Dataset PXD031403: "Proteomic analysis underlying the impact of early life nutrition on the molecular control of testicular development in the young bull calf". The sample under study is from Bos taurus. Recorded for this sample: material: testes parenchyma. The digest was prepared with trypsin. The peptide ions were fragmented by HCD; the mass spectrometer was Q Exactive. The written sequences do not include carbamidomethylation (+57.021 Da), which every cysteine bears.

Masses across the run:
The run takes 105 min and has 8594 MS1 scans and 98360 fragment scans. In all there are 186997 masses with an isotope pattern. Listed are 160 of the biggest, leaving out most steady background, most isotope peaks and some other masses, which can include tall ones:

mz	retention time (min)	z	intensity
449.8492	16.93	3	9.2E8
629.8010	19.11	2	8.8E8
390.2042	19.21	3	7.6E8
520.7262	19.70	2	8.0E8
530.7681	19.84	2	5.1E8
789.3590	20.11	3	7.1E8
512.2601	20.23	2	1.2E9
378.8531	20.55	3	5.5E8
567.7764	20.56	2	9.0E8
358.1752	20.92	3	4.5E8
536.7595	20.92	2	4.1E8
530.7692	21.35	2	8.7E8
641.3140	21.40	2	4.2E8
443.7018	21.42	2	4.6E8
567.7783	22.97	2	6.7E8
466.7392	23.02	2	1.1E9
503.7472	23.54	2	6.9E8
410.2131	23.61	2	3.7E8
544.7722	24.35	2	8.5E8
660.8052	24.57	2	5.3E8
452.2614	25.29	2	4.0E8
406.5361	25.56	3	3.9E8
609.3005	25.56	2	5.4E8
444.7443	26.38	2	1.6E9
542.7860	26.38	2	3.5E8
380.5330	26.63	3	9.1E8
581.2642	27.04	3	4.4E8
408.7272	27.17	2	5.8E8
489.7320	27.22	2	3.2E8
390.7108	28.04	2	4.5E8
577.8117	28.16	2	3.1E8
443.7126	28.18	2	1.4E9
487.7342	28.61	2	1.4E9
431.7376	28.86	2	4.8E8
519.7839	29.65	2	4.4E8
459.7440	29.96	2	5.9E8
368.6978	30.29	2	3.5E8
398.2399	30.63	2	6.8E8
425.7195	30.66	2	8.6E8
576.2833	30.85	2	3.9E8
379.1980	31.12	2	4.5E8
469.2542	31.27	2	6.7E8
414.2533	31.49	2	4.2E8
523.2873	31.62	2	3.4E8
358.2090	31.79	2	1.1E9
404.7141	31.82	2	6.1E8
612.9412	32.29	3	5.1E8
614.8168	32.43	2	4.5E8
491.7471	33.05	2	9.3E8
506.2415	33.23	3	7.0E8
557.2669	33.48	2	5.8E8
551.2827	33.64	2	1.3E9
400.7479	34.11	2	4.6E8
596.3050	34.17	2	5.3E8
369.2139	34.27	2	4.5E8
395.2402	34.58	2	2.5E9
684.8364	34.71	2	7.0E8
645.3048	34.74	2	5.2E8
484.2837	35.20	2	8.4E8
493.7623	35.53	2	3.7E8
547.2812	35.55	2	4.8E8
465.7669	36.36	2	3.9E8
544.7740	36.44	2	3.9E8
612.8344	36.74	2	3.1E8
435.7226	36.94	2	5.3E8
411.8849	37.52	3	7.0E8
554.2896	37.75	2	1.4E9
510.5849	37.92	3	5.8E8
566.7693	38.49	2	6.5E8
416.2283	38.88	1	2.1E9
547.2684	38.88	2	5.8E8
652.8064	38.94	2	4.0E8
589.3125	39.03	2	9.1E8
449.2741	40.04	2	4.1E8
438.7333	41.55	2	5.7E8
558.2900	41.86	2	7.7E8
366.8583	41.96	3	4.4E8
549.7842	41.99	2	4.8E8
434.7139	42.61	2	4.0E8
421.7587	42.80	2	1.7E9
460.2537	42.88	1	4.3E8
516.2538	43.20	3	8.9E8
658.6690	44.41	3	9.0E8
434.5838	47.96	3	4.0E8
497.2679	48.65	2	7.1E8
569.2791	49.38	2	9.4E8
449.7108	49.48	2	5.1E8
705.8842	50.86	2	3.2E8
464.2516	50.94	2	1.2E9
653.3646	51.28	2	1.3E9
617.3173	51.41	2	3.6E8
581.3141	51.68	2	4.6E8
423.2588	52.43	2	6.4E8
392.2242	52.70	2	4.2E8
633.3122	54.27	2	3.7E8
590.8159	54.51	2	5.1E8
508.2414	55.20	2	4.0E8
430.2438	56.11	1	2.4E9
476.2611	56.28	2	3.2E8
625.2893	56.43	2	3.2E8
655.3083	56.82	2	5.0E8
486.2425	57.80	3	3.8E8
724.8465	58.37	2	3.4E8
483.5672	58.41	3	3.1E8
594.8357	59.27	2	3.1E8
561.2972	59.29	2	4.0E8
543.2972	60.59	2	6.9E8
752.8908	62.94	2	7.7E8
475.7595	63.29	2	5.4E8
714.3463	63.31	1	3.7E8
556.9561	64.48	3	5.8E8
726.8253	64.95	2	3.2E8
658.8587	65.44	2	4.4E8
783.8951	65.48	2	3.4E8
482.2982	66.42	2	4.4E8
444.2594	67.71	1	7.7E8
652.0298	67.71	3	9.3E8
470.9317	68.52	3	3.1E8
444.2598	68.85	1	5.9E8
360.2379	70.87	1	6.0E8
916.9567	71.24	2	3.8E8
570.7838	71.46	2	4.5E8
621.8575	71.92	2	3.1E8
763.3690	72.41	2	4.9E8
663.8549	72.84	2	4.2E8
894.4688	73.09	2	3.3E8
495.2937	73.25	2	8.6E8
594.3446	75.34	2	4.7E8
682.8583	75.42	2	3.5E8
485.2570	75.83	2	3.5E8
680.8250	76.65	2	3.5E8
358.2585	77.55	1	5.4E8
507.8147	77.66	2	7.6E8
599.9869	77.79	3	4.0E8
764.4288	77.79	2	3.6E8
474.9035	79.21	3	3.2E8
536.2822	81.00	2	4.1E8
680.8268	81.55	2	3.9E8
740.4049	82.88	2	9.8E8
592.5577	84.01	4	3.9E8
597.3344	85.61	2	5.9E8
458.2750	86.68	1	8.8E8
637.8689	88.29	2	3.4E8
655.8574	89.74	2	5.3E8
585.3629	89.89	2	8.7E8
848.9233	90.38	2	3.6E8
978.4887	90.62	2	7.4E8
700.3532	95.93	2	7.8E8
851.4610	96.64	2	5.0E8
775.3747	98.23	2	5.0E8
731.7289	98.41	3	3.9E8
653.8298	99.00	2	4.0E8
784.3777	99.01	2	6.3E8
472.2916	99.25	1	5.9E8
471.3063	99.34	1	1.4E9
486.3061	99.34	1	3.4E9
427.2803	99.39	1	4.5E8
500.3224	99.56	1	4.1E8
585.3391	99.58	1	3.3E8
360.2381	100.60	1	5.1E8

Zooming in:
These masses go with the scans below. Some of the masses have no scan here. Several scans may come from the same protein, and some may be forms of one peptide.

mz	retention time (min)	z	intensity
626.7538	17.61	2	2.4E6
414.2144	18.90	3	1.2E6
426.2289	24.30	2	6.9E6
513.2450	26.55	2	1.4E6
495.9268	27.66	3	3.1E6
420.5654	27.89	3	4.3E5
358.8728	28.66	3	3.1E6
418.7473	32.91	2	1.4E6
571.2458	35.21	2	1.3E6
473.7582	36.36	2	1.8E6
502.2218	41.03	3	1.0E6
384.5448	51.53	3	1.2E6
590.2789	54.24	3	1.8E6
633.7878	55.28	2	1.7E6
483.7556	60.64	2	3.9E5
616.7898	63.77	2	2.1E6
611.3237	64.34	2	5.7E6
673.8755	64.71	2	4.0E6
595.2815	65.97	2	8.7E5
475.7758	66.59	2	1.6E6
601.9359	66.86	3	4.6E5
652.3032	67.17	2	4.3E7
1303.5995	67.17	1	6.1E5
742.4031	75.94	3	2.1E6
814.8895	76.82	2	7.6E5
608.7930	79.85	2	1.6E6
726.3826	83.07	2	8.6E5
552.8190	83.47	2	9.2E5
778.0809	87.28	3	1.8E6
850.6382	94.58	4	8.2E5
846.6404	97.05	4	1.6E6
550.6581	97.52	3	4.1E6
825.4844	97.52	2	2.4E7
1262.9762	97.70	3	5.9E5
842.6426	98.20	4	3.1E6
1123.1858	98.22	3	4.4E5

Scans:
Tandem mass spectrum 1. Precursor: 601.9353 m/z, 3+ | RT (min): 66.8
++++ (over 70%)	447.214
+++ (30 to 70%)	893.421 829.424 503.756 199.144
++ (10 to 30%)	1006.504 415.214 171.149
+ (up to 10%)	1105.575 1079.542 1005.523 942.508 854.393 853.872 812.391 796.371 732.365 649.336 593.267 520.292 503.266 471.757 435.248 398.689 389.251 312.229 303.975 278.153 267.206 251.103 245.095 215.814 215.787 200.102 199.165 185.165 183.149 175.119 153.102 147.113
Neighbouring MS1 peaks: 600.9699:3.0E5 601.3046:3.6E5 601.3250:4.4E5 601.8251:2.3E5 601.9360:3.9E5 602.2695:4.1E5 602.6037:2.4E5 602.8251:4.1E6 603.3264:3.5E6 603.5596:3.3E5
Assignments:
y1	147.113
y2	278.153
y9	1079.542
y14^2	853.872
Peptide matches:
1) PMDDEHPLEEYGLMK 55%
2) anything else 45%
Protein: Ubiquitin-like protein ISG15 (ISG15, O02741), if the peptide is right

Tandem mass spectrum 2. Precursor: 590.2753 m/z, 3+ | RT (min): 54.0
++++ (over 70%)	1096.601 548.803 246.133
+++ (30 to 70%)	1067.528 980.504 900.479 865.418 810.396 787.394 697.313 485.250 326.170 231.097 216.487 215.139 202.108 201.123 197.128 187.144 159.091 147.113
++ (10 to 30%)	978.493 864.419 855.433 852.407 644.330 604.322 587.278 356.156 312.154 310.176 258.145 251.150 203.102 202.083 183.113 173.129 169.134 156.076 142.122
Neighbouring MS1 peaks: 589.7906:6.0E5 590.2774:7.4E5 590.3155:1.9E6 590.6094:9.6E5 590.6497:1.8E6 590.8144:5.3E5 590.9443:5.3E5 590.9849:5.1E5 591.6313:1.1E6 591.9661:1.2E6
Assignments:
y1	147.113
y2	310.176
b2	251.150
b4	485.250
y7-NH3	852.407
imm W	159.091
Peptide matches:
1) HLYAWNDGNQM(+15.99)IYK 90%
Protein: Olfactomedin like 1 (OLFML1, F1N583)
Further peaks fit a co-eluting peptide: LTEVTEPVLTVHSESK/3 at m/z 590.32, with b2 215.139, y5 587.278, y7 787.394, y8 900.479, y10 1096.601

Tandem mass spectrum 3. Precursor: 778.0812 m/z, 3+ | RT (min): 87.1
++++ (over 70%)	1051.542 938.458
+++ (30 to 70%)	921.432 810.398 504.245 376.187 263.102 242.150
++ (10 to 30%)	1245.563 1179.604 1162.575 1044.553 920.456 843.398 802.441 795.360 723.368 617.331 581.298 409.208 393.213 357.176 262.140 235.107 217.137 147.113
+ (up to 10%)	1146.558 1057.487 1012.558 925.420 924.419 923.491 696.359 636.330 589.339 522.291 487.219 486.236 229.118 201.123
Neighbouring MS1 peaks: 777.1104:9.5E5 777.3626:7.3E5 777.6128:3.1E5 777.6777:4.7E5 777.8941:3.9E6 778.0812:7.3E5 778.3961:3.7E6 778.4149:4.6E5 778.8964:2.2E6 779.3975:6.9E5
Assignments:
y1	147.113
y12^2	696.359
y14^2	802.441
y19^2	1044.553
y19-CH4SO^2	1012.558
a2	217.137
Peptide matches:
1) MLGGQEILVPLRDSM(+15.99)TVSELK 90%
Protein: Ubiquitin-like protein ISG15 (ISG15, O02741)
Further peaks fit a co-eluting peptide: FDLQIQSSNLFDK/2 at m/z 777.89, with y2 262.140, b2 263.102, b3 376.187, y3 409.208, b4 504.245, y4 522.291, b5 617.331, y5 636.330, y6 723.368, y7 810.398, y8 938.458, y9 1051.542, y10 1179.604

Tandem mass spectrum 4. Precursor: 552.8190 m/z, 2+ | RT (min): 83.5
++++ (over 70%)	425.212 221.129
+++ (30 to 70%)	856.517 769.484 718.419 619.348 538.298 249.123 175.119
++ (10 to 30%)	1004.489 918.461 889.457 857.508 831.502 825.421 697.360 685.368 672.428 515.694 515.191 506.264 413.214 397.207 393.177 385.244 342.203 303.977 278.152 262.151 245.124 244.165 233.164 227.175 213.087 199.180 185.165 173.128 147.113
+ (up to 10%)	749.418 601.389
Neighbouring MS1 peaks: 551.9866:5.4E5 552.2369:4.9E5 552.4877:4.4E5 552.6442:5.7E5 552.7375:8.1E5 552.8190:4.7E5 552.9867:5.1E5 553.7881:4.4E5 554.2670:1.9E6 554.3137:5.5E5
Assignments:
y1	147.113
y5	601.389
y6	672.428
y7	769.484
y7^2	385.244
y8	856.517
b2	249.123
a2	221.129
int(IDI)	342.203
int(PAID)	397.207
Peptide matches:
1) TFSPAIDILK 99%
Protein: Threonine synthase like 1 (THNSL1, A0AAA9T2U9)
Further peaks fit a co-eluting peptide: GTGRIPDQLVILDMK/3 at m/z 552.64, with y2 278.152, y3 393.177, y4 506.264, y5 619.348, b7 697.360, y6 718.419, b8 825.421, y7 831.502

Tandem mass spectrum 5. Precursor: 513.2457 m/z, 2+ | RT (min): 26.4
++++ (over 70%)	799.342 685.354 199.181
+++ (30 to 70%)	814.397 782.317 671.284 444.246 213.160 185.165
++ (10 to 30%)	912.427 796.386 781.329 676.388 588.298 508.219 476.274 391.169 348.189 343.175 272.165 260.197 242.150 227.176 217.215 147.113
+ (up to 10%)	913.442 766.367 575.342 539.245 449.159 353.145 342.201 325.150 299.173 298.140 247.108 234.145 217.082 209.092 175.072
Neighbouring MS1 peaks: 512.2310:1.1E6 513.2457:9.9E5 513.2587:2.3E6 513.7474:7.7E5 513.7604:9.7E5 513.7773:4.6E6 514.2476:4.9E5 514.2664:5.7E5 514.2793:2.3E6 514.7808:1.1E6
Assignments:
y1	147.113
y2	260.197
y4	476.274
y5	575.342
y6	676.388
a2	175.072
Peptide matches:
1) DSM(+15.99)TVSELK 90%
Protein: Ubiquitin-like protein ISG15 (ISG15, O02741)
Further peaks fit a co-eluting peptide: LIQYCNSK/2 at m/z 513.26, with b2 227.176, y2 234.145, y3 348.189, y4 508.219, y5 671.284, y6 799.342, y7 912.427

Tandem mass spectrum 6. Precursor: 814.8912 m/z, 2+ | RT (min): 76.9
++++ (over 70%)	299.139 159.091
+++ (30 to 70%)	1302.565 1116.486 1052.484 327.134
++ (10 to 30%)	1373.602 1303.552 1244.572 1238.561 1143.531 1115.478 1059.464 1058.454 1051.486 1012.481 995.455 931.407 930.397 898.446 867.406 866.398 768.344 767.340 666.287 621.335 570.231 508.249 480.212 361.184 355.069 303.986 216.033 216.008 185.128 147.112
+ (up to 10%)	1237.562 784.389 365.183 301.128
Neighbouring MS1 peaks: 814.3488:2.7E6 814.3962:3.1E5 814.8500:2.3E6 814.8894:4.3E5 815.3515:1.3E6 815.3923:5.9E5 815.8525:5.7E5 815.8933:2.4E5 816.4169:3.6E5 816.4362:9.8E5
Assignments:
y3	361.184
y4	508.249
y5	621.335
y6	784.389
y7	898.446
y8	1012.481
y9	1143.531
y10	1244.572
y11	1373.602
b2	185.128
y8-NH3	995.455
Peptide matches:
1) IAAETMNNYLFGER 99%
Protein: MKI67 FHA domain-interacting nucleolar phosphoprotein (NIFK, Q3SZM1)

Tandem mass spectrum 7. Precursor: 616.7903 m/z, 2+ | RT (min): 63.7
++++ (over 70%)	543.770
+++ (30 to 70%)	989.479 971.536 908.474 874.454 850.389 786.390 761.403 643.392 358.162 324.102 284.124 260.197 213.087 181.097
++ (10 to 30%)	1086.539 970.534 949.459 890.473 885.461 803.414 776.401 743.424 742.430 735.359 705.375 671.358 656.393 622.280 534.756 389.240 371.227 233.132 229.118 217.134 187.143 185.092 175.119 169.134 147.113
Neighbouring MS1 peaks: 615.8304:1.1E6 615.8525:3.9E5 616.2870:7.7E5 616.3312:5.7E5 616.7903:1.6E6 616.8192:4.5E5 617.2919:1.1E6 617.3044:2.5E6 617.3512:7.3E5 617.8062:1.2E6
Assignments:
y1	175.119
y4	622.280
y5	735.359
y6	850.389
y7	949.459
b2	213.087
b3	284.124
y6-CH4SO	786.390
y7-CH4SO	885.461
a2	185.092
Peptide matches:
1) DPAVDIWNM(+15.99)R 99%
Protein: NADH dehydrogenase [ubiquinone] 1 beta subcomplex subunit 11, mitochondrial (NDUFB11, Q8HXG5)
Further peaks fit a co-eluting peptide: FPDAGEDELLK/2 at m/z 617.30, with y1 147.113, y2 260.197, y7 803.414, y8 874.454, y9 989.479, y10 1086.539

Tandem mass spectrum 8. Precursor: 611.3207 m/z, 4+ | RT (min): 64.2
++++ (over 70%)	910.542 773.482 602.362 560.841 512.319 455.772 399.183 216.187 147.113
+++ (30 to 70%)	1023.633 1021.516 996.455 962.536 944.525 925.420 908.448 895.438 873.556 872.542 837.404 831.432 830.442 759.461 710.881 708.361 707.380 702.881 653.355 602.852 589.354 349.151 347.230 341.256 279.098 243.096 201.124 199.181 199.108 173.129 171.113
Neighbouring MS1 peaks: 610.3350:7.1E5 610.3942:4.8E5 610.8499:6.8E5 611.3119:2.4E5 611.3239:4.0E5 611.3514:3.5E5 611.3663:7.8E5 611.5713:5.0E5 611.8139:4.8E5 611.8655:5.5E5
Assignments:
y1	147.113
y13^2	653.355
y14^2	702.881
b8	925.420
Peptide matches:
1) DHPALNYNIVSGPPSHNIVVNGK 60%
2) anything else 40%
Protein: Serine palmitoyltransferase 1 (SPTLC1, Q3MHG1), if the peptide is right

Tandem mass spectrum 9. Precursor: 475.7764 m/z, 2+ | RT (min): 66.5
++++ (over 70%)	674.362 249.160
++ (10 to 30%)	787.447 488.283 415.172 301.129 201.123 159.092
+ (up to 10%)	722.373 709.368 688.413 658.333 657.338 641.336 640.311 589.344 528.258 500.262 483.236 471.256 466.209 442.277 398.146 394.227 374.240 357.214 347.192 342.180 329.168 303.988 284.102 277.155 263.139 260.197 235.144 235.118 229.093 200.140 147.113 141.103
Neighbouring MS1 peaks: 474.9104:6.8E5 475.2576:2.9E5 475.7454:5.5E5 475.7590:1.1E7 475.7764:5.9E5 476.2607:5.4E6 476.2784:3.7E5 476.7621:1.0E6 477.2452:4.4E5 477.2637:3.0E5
Assignments:
y4	442.277
y5	589.344
y6	688.413
b2	263.139
a2	235.144
Peptide matches:
1) VYVFIGPR 90%
Protein: Olfactomedin like 1 (OLFML1, F1N583)
Further peaks fit a co-eluting peptide: YLWNNIK/2 at m/z 475.76, with y1 147.113, y2 260.197, b2 277.155, y3 374.240, y4 488.283, y5 674.362, y6 787.447

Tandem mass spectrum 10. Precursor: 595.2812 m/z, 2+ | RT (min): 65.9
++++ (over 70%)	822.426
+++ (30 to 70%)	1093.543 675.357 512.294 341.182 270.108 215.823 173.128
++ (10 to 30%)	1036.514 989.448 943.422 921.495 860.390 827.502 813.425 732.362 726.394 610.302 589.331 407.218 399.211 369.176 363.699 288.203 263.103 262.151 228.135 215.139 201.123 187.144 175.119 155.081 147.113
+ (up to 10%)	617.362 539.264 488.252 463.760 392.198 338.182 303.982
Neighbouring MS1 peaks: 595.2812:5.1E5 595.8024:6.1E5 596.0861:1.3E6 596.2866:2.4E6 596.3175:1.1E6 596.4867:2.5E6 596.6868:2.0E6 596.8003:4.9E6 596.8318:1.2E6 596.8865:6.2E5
Assignments:
y1	147.113
y3	392.198
y4	539.264
y5	610.302
y7	860.390
y8	989.448
b2	201.123
a2	173.128
Peptide matches:
1) SLESYAFNMK 99%
Protein: Heat shock cognate 71 kDa protein (HSPA8, P19120)

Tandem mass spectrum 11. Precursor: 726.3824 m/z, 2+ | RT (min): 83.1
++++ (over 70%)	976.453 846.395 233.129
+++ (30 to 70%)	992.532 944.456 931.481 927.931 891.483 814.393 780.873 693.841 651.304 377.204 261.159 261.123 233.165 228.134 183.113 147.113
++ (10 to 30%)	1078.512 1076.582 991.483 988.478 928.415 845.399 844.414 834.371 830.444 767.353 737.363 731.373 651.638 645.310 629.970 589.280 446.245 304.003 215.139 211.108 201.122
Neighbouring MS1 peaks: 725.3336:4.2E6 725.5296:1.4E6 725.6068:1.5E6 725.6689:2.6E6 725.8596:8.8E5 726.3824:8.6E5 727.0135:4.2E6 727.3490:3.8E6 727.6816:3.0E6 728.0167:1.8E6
Assignments:
y1	147.113
y8	844.414
y9	991.483
y10	1078.512
b2	261.159
a2	233.165
Peptide matches:
1) LFLSFSGPDVQNK 90%
Protein: Sorting nexin-8 (SNX8, Q2KHV6)

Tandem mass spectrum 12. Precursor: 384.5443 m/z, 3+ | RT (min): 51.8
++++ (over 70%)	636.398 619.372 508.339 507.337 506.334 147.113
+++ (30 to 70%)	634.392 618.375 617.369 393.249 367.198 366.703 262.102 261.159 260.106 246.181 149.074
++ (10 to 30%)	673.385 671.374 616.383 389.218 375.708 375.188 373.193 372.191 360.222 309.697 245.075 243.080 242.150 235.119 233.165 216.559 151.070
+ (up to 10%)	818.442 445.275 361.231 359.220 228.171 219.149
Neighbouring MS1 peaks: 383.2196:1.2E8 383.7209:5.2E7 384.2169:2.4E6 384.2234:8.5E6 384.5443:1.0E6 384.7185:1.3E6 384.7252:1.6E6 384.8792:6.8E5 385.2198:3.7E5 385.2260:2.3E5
Assignments:
y1	147.113
y4	445.275
y6	671.374
y7	818.442
Peptide matches:
1) VPHFPEIGQK 80%
2) ENKYRGSAVK 5%
3) anything else 15%
Different peptides fit this precursor.
Protein: Pregnancy zone protein (LOC506828, F1MJK3), if the peptide is right

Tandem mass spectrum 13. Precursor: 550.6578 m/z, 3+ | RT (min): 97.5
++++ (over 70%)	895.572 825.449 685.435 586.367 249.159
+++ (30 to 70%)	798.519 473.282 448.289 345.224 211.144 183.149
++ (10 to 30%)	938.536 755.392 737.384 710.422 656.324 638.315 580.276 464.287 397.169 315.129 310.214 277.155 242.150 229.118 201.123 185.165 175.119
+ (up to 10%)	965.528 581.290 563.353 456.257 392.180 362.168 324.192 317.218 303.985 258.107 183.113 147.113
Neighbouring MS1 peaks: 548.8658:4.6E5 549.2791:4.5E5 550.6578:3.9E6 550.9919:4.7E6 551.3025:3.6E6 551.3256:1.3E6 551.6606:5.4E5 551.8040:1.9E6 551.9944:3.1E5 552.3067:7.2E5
Assignments:
y1	175.119
y3	345.224
y4	473.282
y5	586.367
y6	685.435
y7	798.519
y8	895.572
y8^2	448.289
b2	229.118
b6	656.324
b7	755.392
b9	965.528
y4-NH3	456.257
b3-H2O	324.192
b5-H2O	581.290
b6-H2O	638.315
b7-H2O	737.384
a2	201.123
int(PL-CO)	183.149
int(PL)	211.144
int(LQ)	242.150
int(QE)	258.107
int(VPL)	310.214
int(QEG)	315.129
Peptide matches:
1) EVLQEGVPLVLQGLR 99%
Protein: Ubiquitin-like protein ISG15 (ISG15, O02741)
Further peaks fit a co-eluting peptide: YLDFVFAVK/2 at m/z 551.30, with y1 147.113, b2 277.155, y3 317.218, b3 392.180, y4 464.287, y5 563.353, y6 710.422, y7 825.449, y8 938.536

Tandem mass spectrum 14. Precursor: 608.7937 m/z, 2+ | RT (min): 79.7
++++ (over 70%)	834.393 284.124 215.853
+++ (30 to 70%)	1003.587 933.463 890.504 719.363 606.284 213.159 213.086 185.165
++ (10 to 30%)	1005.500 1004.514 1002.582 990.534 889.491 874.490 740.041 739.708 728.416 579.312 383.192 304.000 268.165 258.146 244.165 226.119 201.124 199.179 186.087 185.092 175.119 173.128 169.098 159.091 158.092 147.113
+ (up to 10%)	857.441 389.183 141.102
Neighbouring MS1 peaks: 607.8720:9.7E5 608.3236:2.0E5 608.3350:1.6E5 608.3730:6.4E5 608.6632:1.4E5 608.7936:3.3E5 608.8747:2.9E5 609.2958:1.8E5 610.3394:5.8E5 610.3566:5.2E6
Relative to scan 7, this peptide measures about 15.99 Da lighter. The peaks in common include that scan's b2, b3 and y1. Shifted by that mass: that scan's y4 to 606.284, y5 to 719.363, y6 to 834.393, y7 to 933.463.
Assignments:
y1	175.119
y4	606.284
y5	719.363
y6	834.393
y7	933.463
b2	213.086
b3	284.124
b4	383.192
y1-NH3	158.092
a2	185.092
int(PAV)	268.165
imm W	159.091
Peptide matches:
1) DPAVDIWNMR 99%
Protein: NADH dehydrogenase [ubiquinone] 1 beta subcomplex subunit 11, mitochondrial (NDUFB11, Q8HXG5)

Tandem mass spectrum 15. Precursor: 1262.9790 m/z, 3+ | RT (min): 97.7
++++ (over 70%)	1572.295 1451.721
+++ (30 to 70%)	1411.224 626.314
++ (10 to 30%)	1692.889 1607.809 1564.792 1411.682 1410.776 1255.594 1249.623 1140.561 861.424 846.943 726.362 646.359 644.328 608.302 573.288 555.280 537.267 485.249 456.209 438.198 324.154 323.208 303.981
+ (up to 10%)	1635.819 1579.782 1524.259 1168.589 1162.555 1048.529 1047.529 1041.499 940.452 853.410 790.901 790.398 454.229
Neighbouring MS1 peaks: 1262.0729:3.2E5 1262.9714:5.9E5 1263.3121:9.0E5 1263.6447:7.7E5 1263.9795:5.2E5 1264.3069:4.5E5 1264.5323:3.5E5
Assignments:
y3	485.249
y7	853.410
y8	940.452
y9	1041.499
y10	1140.561
y11	1255.594
y13	1451.721
y13^2	726.362
y14	1564.792
y15	1635.819
y22^2	1249.623
y28^2	1572.295
y29^2	1607.809
b6	573.288
b7	644.328
b22^2	1168.589
b5-H2O	456.209
b6-H2O	555.280
b7-H2O	626.314
int(PPK)	323.208
int(PPE)	324.154
int(PPEPPK)	646.359
Peptide matches:
1) EAATTVAPPEPPKPPPQEQWAIPVDVTSPVGDFYR 90%
Protein: SKI2 subunit of superkiller complex (SKIC2, A0ABI0P467)

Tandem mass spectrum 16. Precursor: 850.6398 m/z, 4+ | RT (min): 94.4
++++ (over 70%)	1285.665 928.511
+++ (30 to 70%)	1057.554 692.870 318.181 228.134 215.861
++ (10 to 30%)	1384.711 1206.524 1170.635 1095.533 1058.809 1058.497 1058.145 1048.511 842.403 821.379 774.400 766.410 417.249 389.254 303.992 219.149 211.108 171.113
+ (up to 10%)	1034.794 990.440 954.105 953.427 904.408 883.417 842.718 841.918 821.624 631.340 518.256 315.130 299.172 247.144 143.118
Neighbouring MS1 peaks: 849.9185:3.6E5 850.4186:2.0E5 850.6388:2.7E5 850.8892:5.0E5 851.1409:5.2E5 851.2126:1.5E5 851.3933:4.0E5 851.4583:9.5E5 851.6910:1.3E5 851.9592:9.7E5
Assignments:
y9	1095.533
y20^2	1206.524
y22^3	904.408
y23^3	953.427
y26^3	1058.145
b2	228.134
b3	299.172
b2-NH3	211.108
b9-NH3	1058.497
Peptide matches:
1) VQADQFWLSFEGRPM(+15.99)DDEHPLEEYGLM(+15.99)K 60%
2) anything else 40%
Protein: Ubiquitin-like protein ISG15 (ISG15, O02741), if the peptide is right
Further peaks fit a co-eluting peptide: AVFVDLEPTVIDEVR/2 at m/z 851.46, with b2 171.113, b3 318.181, b4 417.249, y4 518.256, y5 631.340, b7 774.400, y8 928.511, y9 1057.554, y10 1170.635, y11 1285.665

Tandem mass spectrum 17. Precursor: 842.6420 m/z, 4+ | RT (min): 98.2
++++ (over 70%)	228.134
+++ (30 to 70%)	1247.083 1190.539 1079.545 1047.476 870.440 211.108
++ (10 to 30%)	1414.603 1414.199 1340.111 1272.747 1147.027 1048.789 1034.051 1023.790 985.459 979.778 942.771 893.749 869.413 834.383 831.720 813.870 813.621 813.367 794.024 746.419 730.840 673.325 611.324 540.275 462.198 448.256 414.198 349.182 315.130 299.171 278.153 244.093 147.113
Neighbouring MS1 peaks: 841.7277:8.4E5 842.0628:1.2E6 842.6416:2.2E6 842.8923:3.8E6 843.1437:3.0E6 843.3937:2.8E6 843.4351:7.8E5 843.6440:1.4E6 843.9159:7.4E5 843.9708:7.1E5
Assignments:
y1	147.113
y2	278.153
y4	448.256
y5	611.324
y7	869.413
y9	1079.545
y9^2	540.275
y11^2	673.325
y12^2	730.840
y19^2	1147.027
y20^2	1190.539
y20^3	794.024
y21^2	1247.083
y21^3	831.720
y22^2	1340.111
y22^3	893.749
y23^3	942.771
y24^3	985.459
y25^3	1023.790
y26^3	1047.476
b2	228.134
b3	299.171
b4	414.198
b2-NH3	211.108
int(DQ)	244.093
int(QAD)	315.130
int(ADQF)	462.198
Peptide matches:
1) VQADQFWLSFEGRPMDDEHPLEEYGLMK 99%
Protein: Ubiquitin-like protein ISG15 (ISG15, O02741)

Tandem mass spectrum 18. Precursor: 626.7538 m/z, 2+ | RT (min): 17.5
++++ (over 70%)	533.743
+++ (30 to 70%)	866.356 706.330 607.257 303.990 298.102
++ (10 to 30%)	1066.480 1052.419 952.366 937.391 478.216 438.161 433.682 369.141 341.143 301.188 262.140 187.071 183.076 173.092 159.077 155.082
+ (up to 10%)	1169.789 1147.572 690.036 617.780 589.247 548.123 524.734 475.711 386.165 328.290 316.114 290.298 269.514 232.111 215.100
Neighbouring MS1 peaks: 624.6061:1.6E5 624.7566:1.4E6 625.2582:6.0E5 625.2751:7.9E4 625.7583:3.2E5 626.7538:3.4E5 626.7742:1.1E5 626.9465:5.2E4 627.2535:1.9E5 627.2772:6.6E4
Assignments:
y2	262.140
y4	478.216
y5	607.257
y6	706.330
y7	866.356
y7^2	433.682
y8	937.391
y9	1052.419
b3	316.114
y5-H2O	589.247
b2-H2O	183.076
b3-H2O	298.102
b4-H2O	369.141
a2	173.092
int(AD-CO)	159.077
int(AD)	187.071
Peptide matches:
1) EADACVESEDK 99%
Protein: Olfactomedin like 1 (OLFML1, F1N583)

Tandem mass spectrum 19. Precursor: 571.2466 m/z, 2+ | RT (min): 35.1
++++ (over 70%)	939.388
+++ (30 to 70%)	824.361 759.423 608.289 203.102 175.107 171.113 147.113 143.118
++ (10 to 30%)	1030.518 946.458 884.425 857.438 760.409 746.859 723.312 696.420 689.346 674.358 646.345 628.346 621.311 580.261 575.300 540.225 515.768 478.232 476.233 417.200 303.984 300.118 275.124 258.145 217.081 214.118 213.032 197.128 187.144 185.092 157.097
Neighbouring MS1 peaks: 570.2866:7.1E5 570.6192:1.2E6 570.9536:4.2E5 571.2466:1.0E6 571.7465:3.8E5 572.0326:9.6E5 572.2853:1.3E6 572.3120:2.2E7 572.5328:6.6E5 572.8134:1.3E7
Assignments:
y1	147.113
y5	608.289
y6	723.312
y7	824.361
y8	939.388
b2	203.102
b2-H2O	185.092
b3-H2O	300.118
a2	175.107
Peptide matches:
1) TTDTDGSWMK 99%
Protein: Olfactomedin like 1 (OLFML1, F1N583)
Further peaks fit a co-eluting peptide: HHAAYVNNLNVAEEK/3 at m/z 570.29, with b2 275.124, b4 417.200, y4 476.233, y5 575.300, b5 580.261, y6 689.346, y9 1030.518

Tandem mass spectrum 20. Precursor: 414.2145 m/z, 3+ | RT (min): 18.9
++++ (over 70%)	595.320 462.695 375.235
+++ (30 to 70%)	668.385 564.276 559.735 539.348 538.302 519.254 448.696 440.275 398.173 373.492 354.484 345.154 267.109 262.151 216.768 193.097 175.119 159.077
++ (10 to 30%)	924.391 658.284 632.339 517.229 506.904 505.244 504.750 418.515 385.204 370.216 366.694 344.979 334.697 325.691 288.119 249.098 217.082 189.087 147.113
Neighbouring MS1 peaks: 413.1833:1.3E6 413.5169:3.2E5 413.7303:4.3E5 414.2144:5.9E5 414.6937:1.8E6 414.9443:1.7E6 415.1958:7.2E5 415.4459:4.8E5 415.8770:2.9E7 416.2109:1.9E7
Assignments:
y1	175.119
y4	519.254
y5	632.339
y6^2	385.204
y9^2	564.276
y8-H2O^2	504.750
y8-NH3^2	505.244
Peptide matches:
1) LTQEHIESQR 90%
Protein: von Hippel-Lindau tumor suppressor (VHL, A0ABI0NYS2)

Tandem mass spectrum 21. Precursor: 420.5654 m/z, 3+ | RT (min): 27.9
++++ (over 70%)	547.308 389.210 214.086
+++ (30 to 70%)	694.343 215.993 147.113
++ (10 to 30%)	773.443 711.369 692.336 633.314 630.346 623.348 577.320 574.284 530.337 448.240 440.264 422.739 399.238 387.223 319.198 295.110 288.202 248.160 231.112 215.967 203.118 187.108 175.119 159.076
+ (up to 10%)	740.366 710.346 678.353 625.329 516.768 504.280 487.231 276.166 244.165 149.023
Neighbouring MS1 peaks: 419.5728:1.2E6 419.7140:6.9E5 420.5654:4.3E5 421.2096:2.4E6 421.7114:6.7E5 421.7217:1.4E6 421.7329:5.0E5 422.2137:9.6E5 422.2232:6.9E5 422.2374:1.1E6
Assignments:
y1	175.119
y4	440.264
y5	577.320
y7	773.443
y7^2	387.223
y8^2	422.739
b2	159.076
parent^2	630.346
Peptide matches:
1) TGSAVAPVHPPAR 90%
Protein: Proline, glutamate and leucine rich protein 1 (PELP1, E1BDV5)
Further peaks fit a co-eluting peptide: FM(+15.99)VEATK/2 at m/z 421.21, with y1 147.113, y2 248.160, b2 295.110, y3 319.198, y4 448.240, y5 547.308, y6 694.343

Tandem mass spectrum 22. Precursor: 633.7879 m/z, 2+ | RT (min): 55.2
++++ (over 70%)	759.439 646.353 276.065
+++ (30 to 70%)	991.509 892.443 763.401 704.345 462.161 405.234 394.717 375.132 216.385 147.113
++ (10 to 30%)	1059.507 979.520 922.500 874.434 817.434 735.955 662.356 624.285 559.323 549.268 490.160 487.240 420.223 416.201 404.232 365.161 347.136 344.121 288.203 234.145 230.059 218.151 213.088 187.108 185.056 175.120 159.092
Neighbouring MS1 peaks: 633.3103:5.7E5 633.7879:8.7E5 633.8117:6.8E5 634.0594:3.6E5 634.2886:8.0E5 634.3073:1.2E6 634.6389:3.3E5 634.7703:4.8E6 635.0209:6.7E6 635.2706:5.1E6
Assignments:
y1	147.113
y2	234.145
y3	420.223
y4	549.268
y5	662.356
y6	763.401
y7	892.443
y8	991.509
b2	276.065
b3	375.132
y7-H2O	874.434
a3	347.136
imm W	159.092
Peptide matches:
1) CDVETLEWSK 99%
Protein: Acyl-CoA synthetase short-chain family member 3, mitochondrial (ACSS3, A7MB45)
Further peaks fit a co-eluting peptide: DGNGYISAAELR/2 at m/z 633.31, with y1 175.120, y2 288.203, b4 344.121, y5 559.323, y6 646.353, y7 759.439, y8 922.500, y9 979.520

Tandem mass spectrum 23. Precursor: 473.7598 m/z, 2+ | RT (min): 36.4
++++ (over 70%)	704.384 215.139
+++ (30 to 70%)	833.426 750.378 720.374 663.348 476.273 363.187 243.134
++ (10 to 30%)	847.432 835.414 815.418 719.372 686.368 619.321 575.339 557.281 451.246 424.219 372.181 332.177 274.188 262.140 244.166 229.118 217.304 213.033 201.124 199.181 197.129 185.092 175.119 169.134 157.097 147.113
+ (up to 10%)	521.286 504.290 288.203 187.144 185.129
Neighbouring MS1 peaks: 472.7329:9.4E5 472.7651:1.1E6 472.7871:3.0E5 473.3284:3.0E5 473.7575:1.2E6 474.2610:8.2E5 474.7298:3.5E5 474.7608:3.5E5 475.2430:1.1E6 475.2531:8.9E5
Assignments:
y1	147.113
y2	262.140
y3	363.187
y4	476.273
y5	575.339
y6	704.384
y7	833.426
b2	243.134
b3	372.181
y6-H2O	686.368
y7-H2O	815.418
a2	215.139
int(EV-CO)	201.124
int(EV)	229.118
Peptide matches:
1) LEEVLTDK 99%
Protein: Glutathione-dependent dehydroascorbate reductase (LOC785216, E1BJ08)

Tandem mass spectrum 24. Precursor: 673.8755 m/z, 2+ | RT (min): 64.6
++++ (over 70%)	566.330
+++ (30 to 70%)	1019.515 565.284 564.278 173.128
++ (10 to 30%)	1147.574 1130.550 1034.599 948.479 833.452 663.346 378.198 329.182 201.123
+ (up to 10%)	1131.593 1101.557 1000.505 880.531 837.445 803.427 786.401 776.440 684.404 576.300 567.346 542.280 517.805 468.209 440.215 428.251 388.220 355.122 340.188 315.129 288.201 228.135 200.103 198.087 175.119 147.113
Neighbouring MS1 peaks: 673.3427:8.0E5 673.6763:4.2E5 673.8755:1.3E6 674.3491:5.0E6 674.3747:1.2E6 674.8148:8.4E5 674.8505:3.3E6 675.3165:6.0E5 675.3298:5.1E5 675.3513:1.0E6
Assignments:
y1	175.119
y2	288.201
y6	684.404
y8	880.531
y10	1034.599
y10^2	517.805
y11^2	566.330
b7	564.278
b8	663.346
b3-H2O	198.087
Peptide matches:
1) GSAPPGPVPEGLIR 99%
Protein: Glutathione-dependent dehydroascorbate reductase (LOC785216, E1BJ08)
Further peaks fit a co-eluting peptide: SIQADGLVWGSSK/2 at m/z 674.35, with y1 147.113, b2 201.123, b3 329.182, y4 378.198, y8 833.452, y9 948.479, y10 1019.515, y11 1147.574

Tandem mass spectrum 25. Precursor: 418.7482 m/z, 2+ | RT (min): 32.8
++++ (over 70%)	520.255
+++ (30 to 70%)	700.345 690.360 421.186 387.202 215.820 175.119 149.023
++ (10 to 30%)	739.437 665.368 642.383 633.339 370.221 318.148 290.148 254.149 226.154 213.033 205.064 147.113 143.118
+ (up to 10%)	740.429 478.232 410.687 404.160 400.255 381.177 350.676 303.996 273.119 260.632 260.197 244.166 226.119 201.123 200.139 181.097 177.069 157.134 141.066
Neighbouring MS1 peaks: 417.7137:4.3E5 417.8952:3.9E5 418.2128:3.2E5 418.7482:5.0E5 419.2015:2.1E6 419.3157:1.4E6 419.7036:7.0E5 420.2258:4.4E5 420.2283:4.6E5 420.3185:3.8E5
Assignments:
y1	147.113
y6	642.383
y7	739.437
y7^2	370.221
b5	478.232
Peptide matches:
1) PPPADIVK 90%
Protein: Engulfment and cell motility 1 (ELMO1, A0ABI0P508)

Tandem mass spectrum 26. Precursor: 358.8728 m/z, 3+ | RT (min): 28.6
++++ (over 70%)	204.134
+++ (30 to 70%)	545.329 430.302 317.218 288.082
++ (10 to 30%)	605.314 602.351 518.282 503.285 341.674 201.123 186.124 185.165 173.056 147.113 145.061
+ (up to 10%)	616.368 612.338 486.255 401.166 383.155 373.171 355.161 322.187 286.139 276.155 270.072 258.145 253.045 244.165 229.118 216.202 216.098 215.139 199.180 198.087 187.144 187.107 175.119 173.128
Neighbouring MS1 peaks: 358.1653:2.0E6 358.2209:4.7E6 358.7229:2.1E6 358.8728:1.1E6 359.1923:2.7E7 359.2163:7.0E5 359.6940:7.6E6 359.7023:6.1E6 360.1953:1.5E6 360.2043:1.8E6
Assignments:
y1	147.113
y3-NH3^2	187.107
a2	215.139
Peptide matches:
1) LEEVLTDKK 60%
2) anything else 40%
Protein: Glutathione-dependent dehydroascorbate reductase (LOC785216, E1BJ08), if the peptide is right
Further peaks fit a co-eluting peptide: DGDILGK/2 at m/z 359.19, with b2 173.056, y2 204.134, b3 288.082, y3 317.218, b4 401.166, y4 430.302, y5 545.329, y6 602.351

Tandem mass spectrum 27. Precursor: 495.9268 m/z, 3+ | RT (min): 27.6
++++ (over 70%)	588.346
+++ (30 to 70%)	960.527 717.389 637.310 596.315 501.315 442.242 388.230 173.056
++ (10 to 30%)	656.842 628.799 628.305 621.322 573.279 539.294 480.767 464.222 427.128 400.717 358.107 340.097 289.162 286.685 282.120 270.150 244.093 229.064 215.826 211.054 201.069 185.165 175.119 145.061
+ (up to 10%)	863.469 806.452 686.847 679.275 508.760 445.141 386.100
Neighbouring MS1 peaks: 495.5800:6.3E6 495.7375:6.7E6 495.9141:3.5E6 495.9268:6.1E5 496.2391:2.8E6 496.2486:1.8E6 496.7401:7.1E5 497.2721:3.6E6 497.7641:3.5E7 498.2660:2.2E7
Assignments:
y1	175.119
y4^2	286.685
y8^2	508.760
y9^2	573.279
y10^2	637.310
y11^2	686.847
y10-H2O^2	628.305
y10-NH3^2	628.799
a2	185.165
Peptide matches:
1) LVQEAEEDQRIR 90%
Protein: Olfactomedin like 1 (OLFML1, F1N583)

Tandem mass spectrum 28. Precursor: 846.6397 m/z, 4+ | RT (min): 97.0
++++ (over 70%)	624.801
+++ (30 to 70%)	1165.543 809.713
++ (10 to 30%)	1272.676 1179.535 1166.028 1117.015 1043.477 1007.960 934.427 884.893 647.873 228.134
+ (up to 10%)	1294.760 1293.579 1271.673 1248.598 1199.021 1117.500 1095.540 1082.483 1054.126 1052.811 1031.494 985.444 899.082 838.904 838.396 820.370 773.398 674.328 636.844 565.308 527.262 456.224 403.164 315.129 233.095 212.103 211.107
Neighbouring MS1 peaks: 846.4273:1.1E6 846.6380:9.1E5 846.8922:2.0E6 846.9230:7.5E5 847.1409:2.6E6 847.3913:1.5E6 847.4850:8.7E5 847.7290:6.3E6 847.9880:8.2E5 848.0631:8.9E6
Against scan 17, this peptide measures about 15.99 Da heavier. The peaks in common include that scan's b2. Shifted by that mass, divided by the ion's charge: that scan's y9 to 1095.540, y22^3 to 899.082, y26^3 to 1052.811.
Assignments:
y9	1095.540
y22^3	899.082
y26^3	1052.811
b2	228.134
y17-H2O^2	1007.960
b2-NH3	211.107
Peptide matches:
1) VQADQFWLSFEGRPMDDEHPLEEYGLM(+15.99)K 60%
2) anything else 40%
Protein: Ubiquitin-like protein ISG15 (ISG15, O02741), if the peptide is right

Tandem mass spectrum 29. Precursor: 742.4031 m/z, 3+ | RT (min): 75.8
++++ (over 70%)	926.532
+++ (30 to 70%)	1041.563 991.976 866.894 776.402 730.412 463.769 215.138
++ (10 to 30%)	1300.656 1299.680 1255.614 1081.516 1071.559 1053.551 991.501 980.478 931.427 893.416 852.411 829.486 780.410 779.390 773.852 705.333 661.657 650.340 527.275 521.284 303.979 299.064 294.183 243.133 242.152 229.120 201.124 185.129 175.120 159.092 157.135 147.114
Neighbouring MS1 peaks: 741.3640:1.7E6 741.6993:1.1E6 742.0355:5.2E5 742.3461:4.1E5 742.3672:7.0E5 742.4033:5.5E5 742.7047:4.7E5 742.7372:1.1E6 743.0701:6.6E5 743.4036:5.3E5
Assignments:
y1	147.114
y6	730.412
y7	829.486
y8	926.532
y8^2	463.769
y9	1041.563
b2	185.129
b5	521.284
b8	776.402
b11	1071.559
b13	1299.680
b13^2	650.340
b11-H2O	1053.551
b11-H2O^2	527.275
a2	157.135
int(LD-CO)	201.124
int(TL)	215.138
int(LD)	229.120
int(LQ)	242.152
Peptide matches:
1) LAQAHPTGPPTLDPVNDLQLK 90%
Protein: SKI2 subunit of superkiller complex (SKIC2, A0ABI0P467)

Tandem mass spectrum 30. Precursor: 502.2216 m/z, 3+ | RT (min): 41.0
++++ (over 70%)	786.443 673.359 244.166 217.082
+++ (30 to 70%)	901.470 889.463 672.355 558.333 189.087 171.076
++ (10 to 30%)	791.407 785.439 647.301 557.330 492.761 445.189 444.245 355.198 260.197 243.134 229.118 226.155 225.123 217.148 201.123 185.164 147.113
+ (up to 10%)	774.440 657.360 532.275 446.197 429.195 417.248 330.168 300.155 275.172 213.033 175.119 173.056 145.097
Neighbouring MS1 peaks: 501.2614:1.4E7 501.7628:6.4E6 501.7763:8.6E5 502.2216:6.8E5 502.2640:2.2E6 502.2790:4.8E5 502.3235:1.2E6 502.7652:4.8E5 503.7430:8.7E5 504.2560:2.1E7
Assignments:
y1	175.119
y3	417.248
y4	532.275
y5	647.301
Peptide matches:
1) VFNHNDMDDLER 90%
Protein: Serine palmitoyltransferase 1 (SPTLC1, Q3MHG1)

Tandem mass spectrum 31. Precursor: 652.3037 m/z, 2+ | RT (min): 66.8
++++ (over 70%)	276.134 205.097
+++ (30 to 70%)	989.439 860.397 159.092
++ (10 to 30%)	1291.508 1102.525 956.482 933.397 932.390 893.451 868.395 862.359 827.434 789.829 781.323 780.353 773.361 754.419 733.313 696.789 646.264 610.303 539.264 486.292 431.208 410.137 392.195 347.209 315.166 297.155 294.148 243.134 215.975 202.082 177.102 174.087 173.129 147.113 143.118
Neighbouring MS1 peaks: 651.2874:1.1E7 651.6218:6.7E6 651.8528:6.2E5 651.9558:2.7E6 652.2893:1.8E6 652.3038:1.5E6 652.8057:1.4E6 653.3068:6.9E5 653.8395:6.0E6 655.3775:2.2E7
Compared with scan 10, the neutral mass is about 114.05 Da heavier. The peaks in common include scan 10's y1, y3, y4, y5, y7 and y8. Shifted by that mass: that scan's b2 to 315.166 (b3 here).
Assignments:
y1	147.113
y3	392.195
y4	539.264
y5	610.303
y6	773.361
y7	860.397
y8	989.439
y9	1102.525
b2	202.082
b3	315.166
b3-H2O	297.155
a2	174.087
Peptide matches:
1) NSLESYAFNMK 99%
Protein: Heat shock cognate 71 kDa protein (HSPA8, P19120)

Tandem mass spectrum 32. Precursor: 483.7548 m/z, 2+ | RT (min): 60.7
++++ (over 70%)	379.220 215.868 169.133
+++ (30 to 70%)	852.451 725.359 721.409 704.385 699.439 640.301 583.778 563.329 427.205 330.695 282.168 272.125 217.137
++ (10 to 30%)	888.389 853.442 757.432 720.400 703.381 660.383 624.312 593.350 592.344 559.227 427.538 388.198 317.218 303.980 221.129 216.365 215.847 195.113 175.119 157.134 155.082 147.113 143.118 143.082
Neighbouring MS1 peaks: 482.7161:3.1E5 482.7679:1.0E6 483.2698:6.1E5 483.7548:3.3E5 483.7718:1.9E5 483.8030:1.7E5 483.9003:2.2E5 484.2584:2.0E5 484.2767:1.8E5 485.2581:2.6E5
Assignments: none
Peptide matches: unassigned

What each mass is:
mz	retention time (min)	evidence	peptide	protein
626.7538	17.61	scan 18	EADACVESEDK	OLFML1
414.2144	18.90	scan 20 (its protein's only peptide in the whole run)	LTQEHIESQR	VHL (rests on one peptide)
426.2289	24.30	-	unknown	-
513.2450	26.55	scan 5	DSM(+15.99)TVSELK	ISG15
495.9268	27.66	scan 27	LVQEAEEDQRIR	OLFML1
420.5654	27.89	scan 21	TGSAVAPVHPPAR	PELP1
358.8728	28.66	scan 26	LEEVLTDKK (uncertain)	Glutathione-dependent dehydroascorbate reductase (E1BJ08), if the peptide is right
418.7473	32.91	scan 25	PPPADIVK	ELMO1
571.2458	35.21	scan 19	TTDTDGSWMK	OLFML1
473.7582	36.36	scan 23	LEEVLTDK	Glutathione-dependent dehydroascorbate reductase (E1BJ08)
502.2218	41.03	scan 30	VFNHNDMDDLER	SPTLC1
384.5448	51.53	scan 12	VPHFPEIGQK (uncertain)	Pregnancy zone protein (F1MJK3), if the peptide is right
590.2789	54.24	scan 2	HLYAWNDGNQM(+15.99)IYK	OLFML1
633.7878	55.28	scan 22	CDVETLEWSK	ACSS3
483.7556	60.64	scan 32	unknown	-
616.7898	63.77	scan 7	DPAVDIWNM(+15.99)R	NDUFB11
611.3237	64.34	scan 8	DHPALNYNIVSGPPSHNIVVNGK (uncertain)	SPTLC1, if the peptide is right
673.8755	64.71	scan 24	GSAPPGPVPEGLIR	Glutathione-dependent dehydroascorbate reductase (E1BJ08)
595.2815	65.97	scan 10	SLESYAFNMK	HSPA8
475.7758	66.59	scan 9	VYVFIGPR	OLFML1
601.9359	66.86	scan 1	PMDDEHPLEEYGLMK (uncertain)	ISG15, if the peptide is right
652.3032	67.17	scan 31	NSLESYAFNMK	HSPA8
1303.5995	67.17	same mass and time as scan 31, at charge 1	NSLESYAFNMK	HSPA8
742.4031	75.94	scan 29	LAQAHPTGPPTLDPVNDLQLK	SKIC2
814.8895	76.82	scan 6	IAAETMNNYLFGER	NIFK
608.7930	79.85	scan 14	DPAVDIWNMR	NDUFB11
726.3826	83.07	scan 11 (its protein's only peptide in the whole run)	LFLSFSGPDVQNK	SNX8 (rests on one peptide)
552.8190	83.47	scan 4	TFSPAIDILK	THNSL1
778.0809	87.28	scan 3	MLGGQEILVPLRDSM(+15.99)TVSELK	ISG15
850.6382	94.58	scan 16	VQADQFWLSFEGRPM(+15.99)DDEHPLEEYGLM(+15.99)K (uncertain)	ISG15, if the peptide is right
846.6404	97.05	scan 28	VQADQFWLSFEGRPMDDEHPLEEYGLM(+15.99)K (uncertain)	ISG15, if the peptide is right
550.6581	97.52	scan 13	EVLQEGVPLVLQGLR	ISG15
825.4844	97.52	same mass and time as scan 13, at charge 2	EVLQEGVPLVLQGLR	ISG15
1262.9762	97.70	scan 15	EAATTVAPPEPPKPPPQEQWAIPVDVTSPVGDFYR	SKIC2
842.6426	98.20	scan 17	VQADQFWLSFEGRPMDDEHPLEEYGLMK	ISG15
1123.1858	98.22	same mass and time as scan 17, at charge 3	VQADQFWLSFEGRPMDDEHPLEEYGLMK	ISG15

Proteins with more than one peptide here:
- Scans 2, 9, 18, 19 and 27: 5 peptides of Olfactomedin like 1 (OLFML1, F1N583). These scans cover residues 107-117, 123-134, 157-166, 175-182 and 379-392 of its 402 residues.
- Scans 3, 5, 13 and 17: 4 peptides of Ubiquitin-like protein ISG15 (ISG15, O02741). These scans cover residues 9-29, 52-66 and 114-141 of its 154 residues. Scans 1, 16 and 28 may belong here too.
- Scans 10 and 31: 2 peptides of Heat shock cognate 71 kDa protein (HSPA8, P19120). These scans cover residues 540-550 of its 650 residues.
- Scans 15 and 29: 2 peptides of SKI2 subunit of superkiller complex (SKIC2, A0ABI0P467). These scans cover residues 264-298 and 971-991 of its 1246 residues.
- Scans 23 and 24: 2 peptides of Glutathione-dependent dehydroascorbate reductase (LOC785216, E1BJ08). These scans cover residues 115-128 and 484-491 of its 572 residues. Scan 26 may belong here too.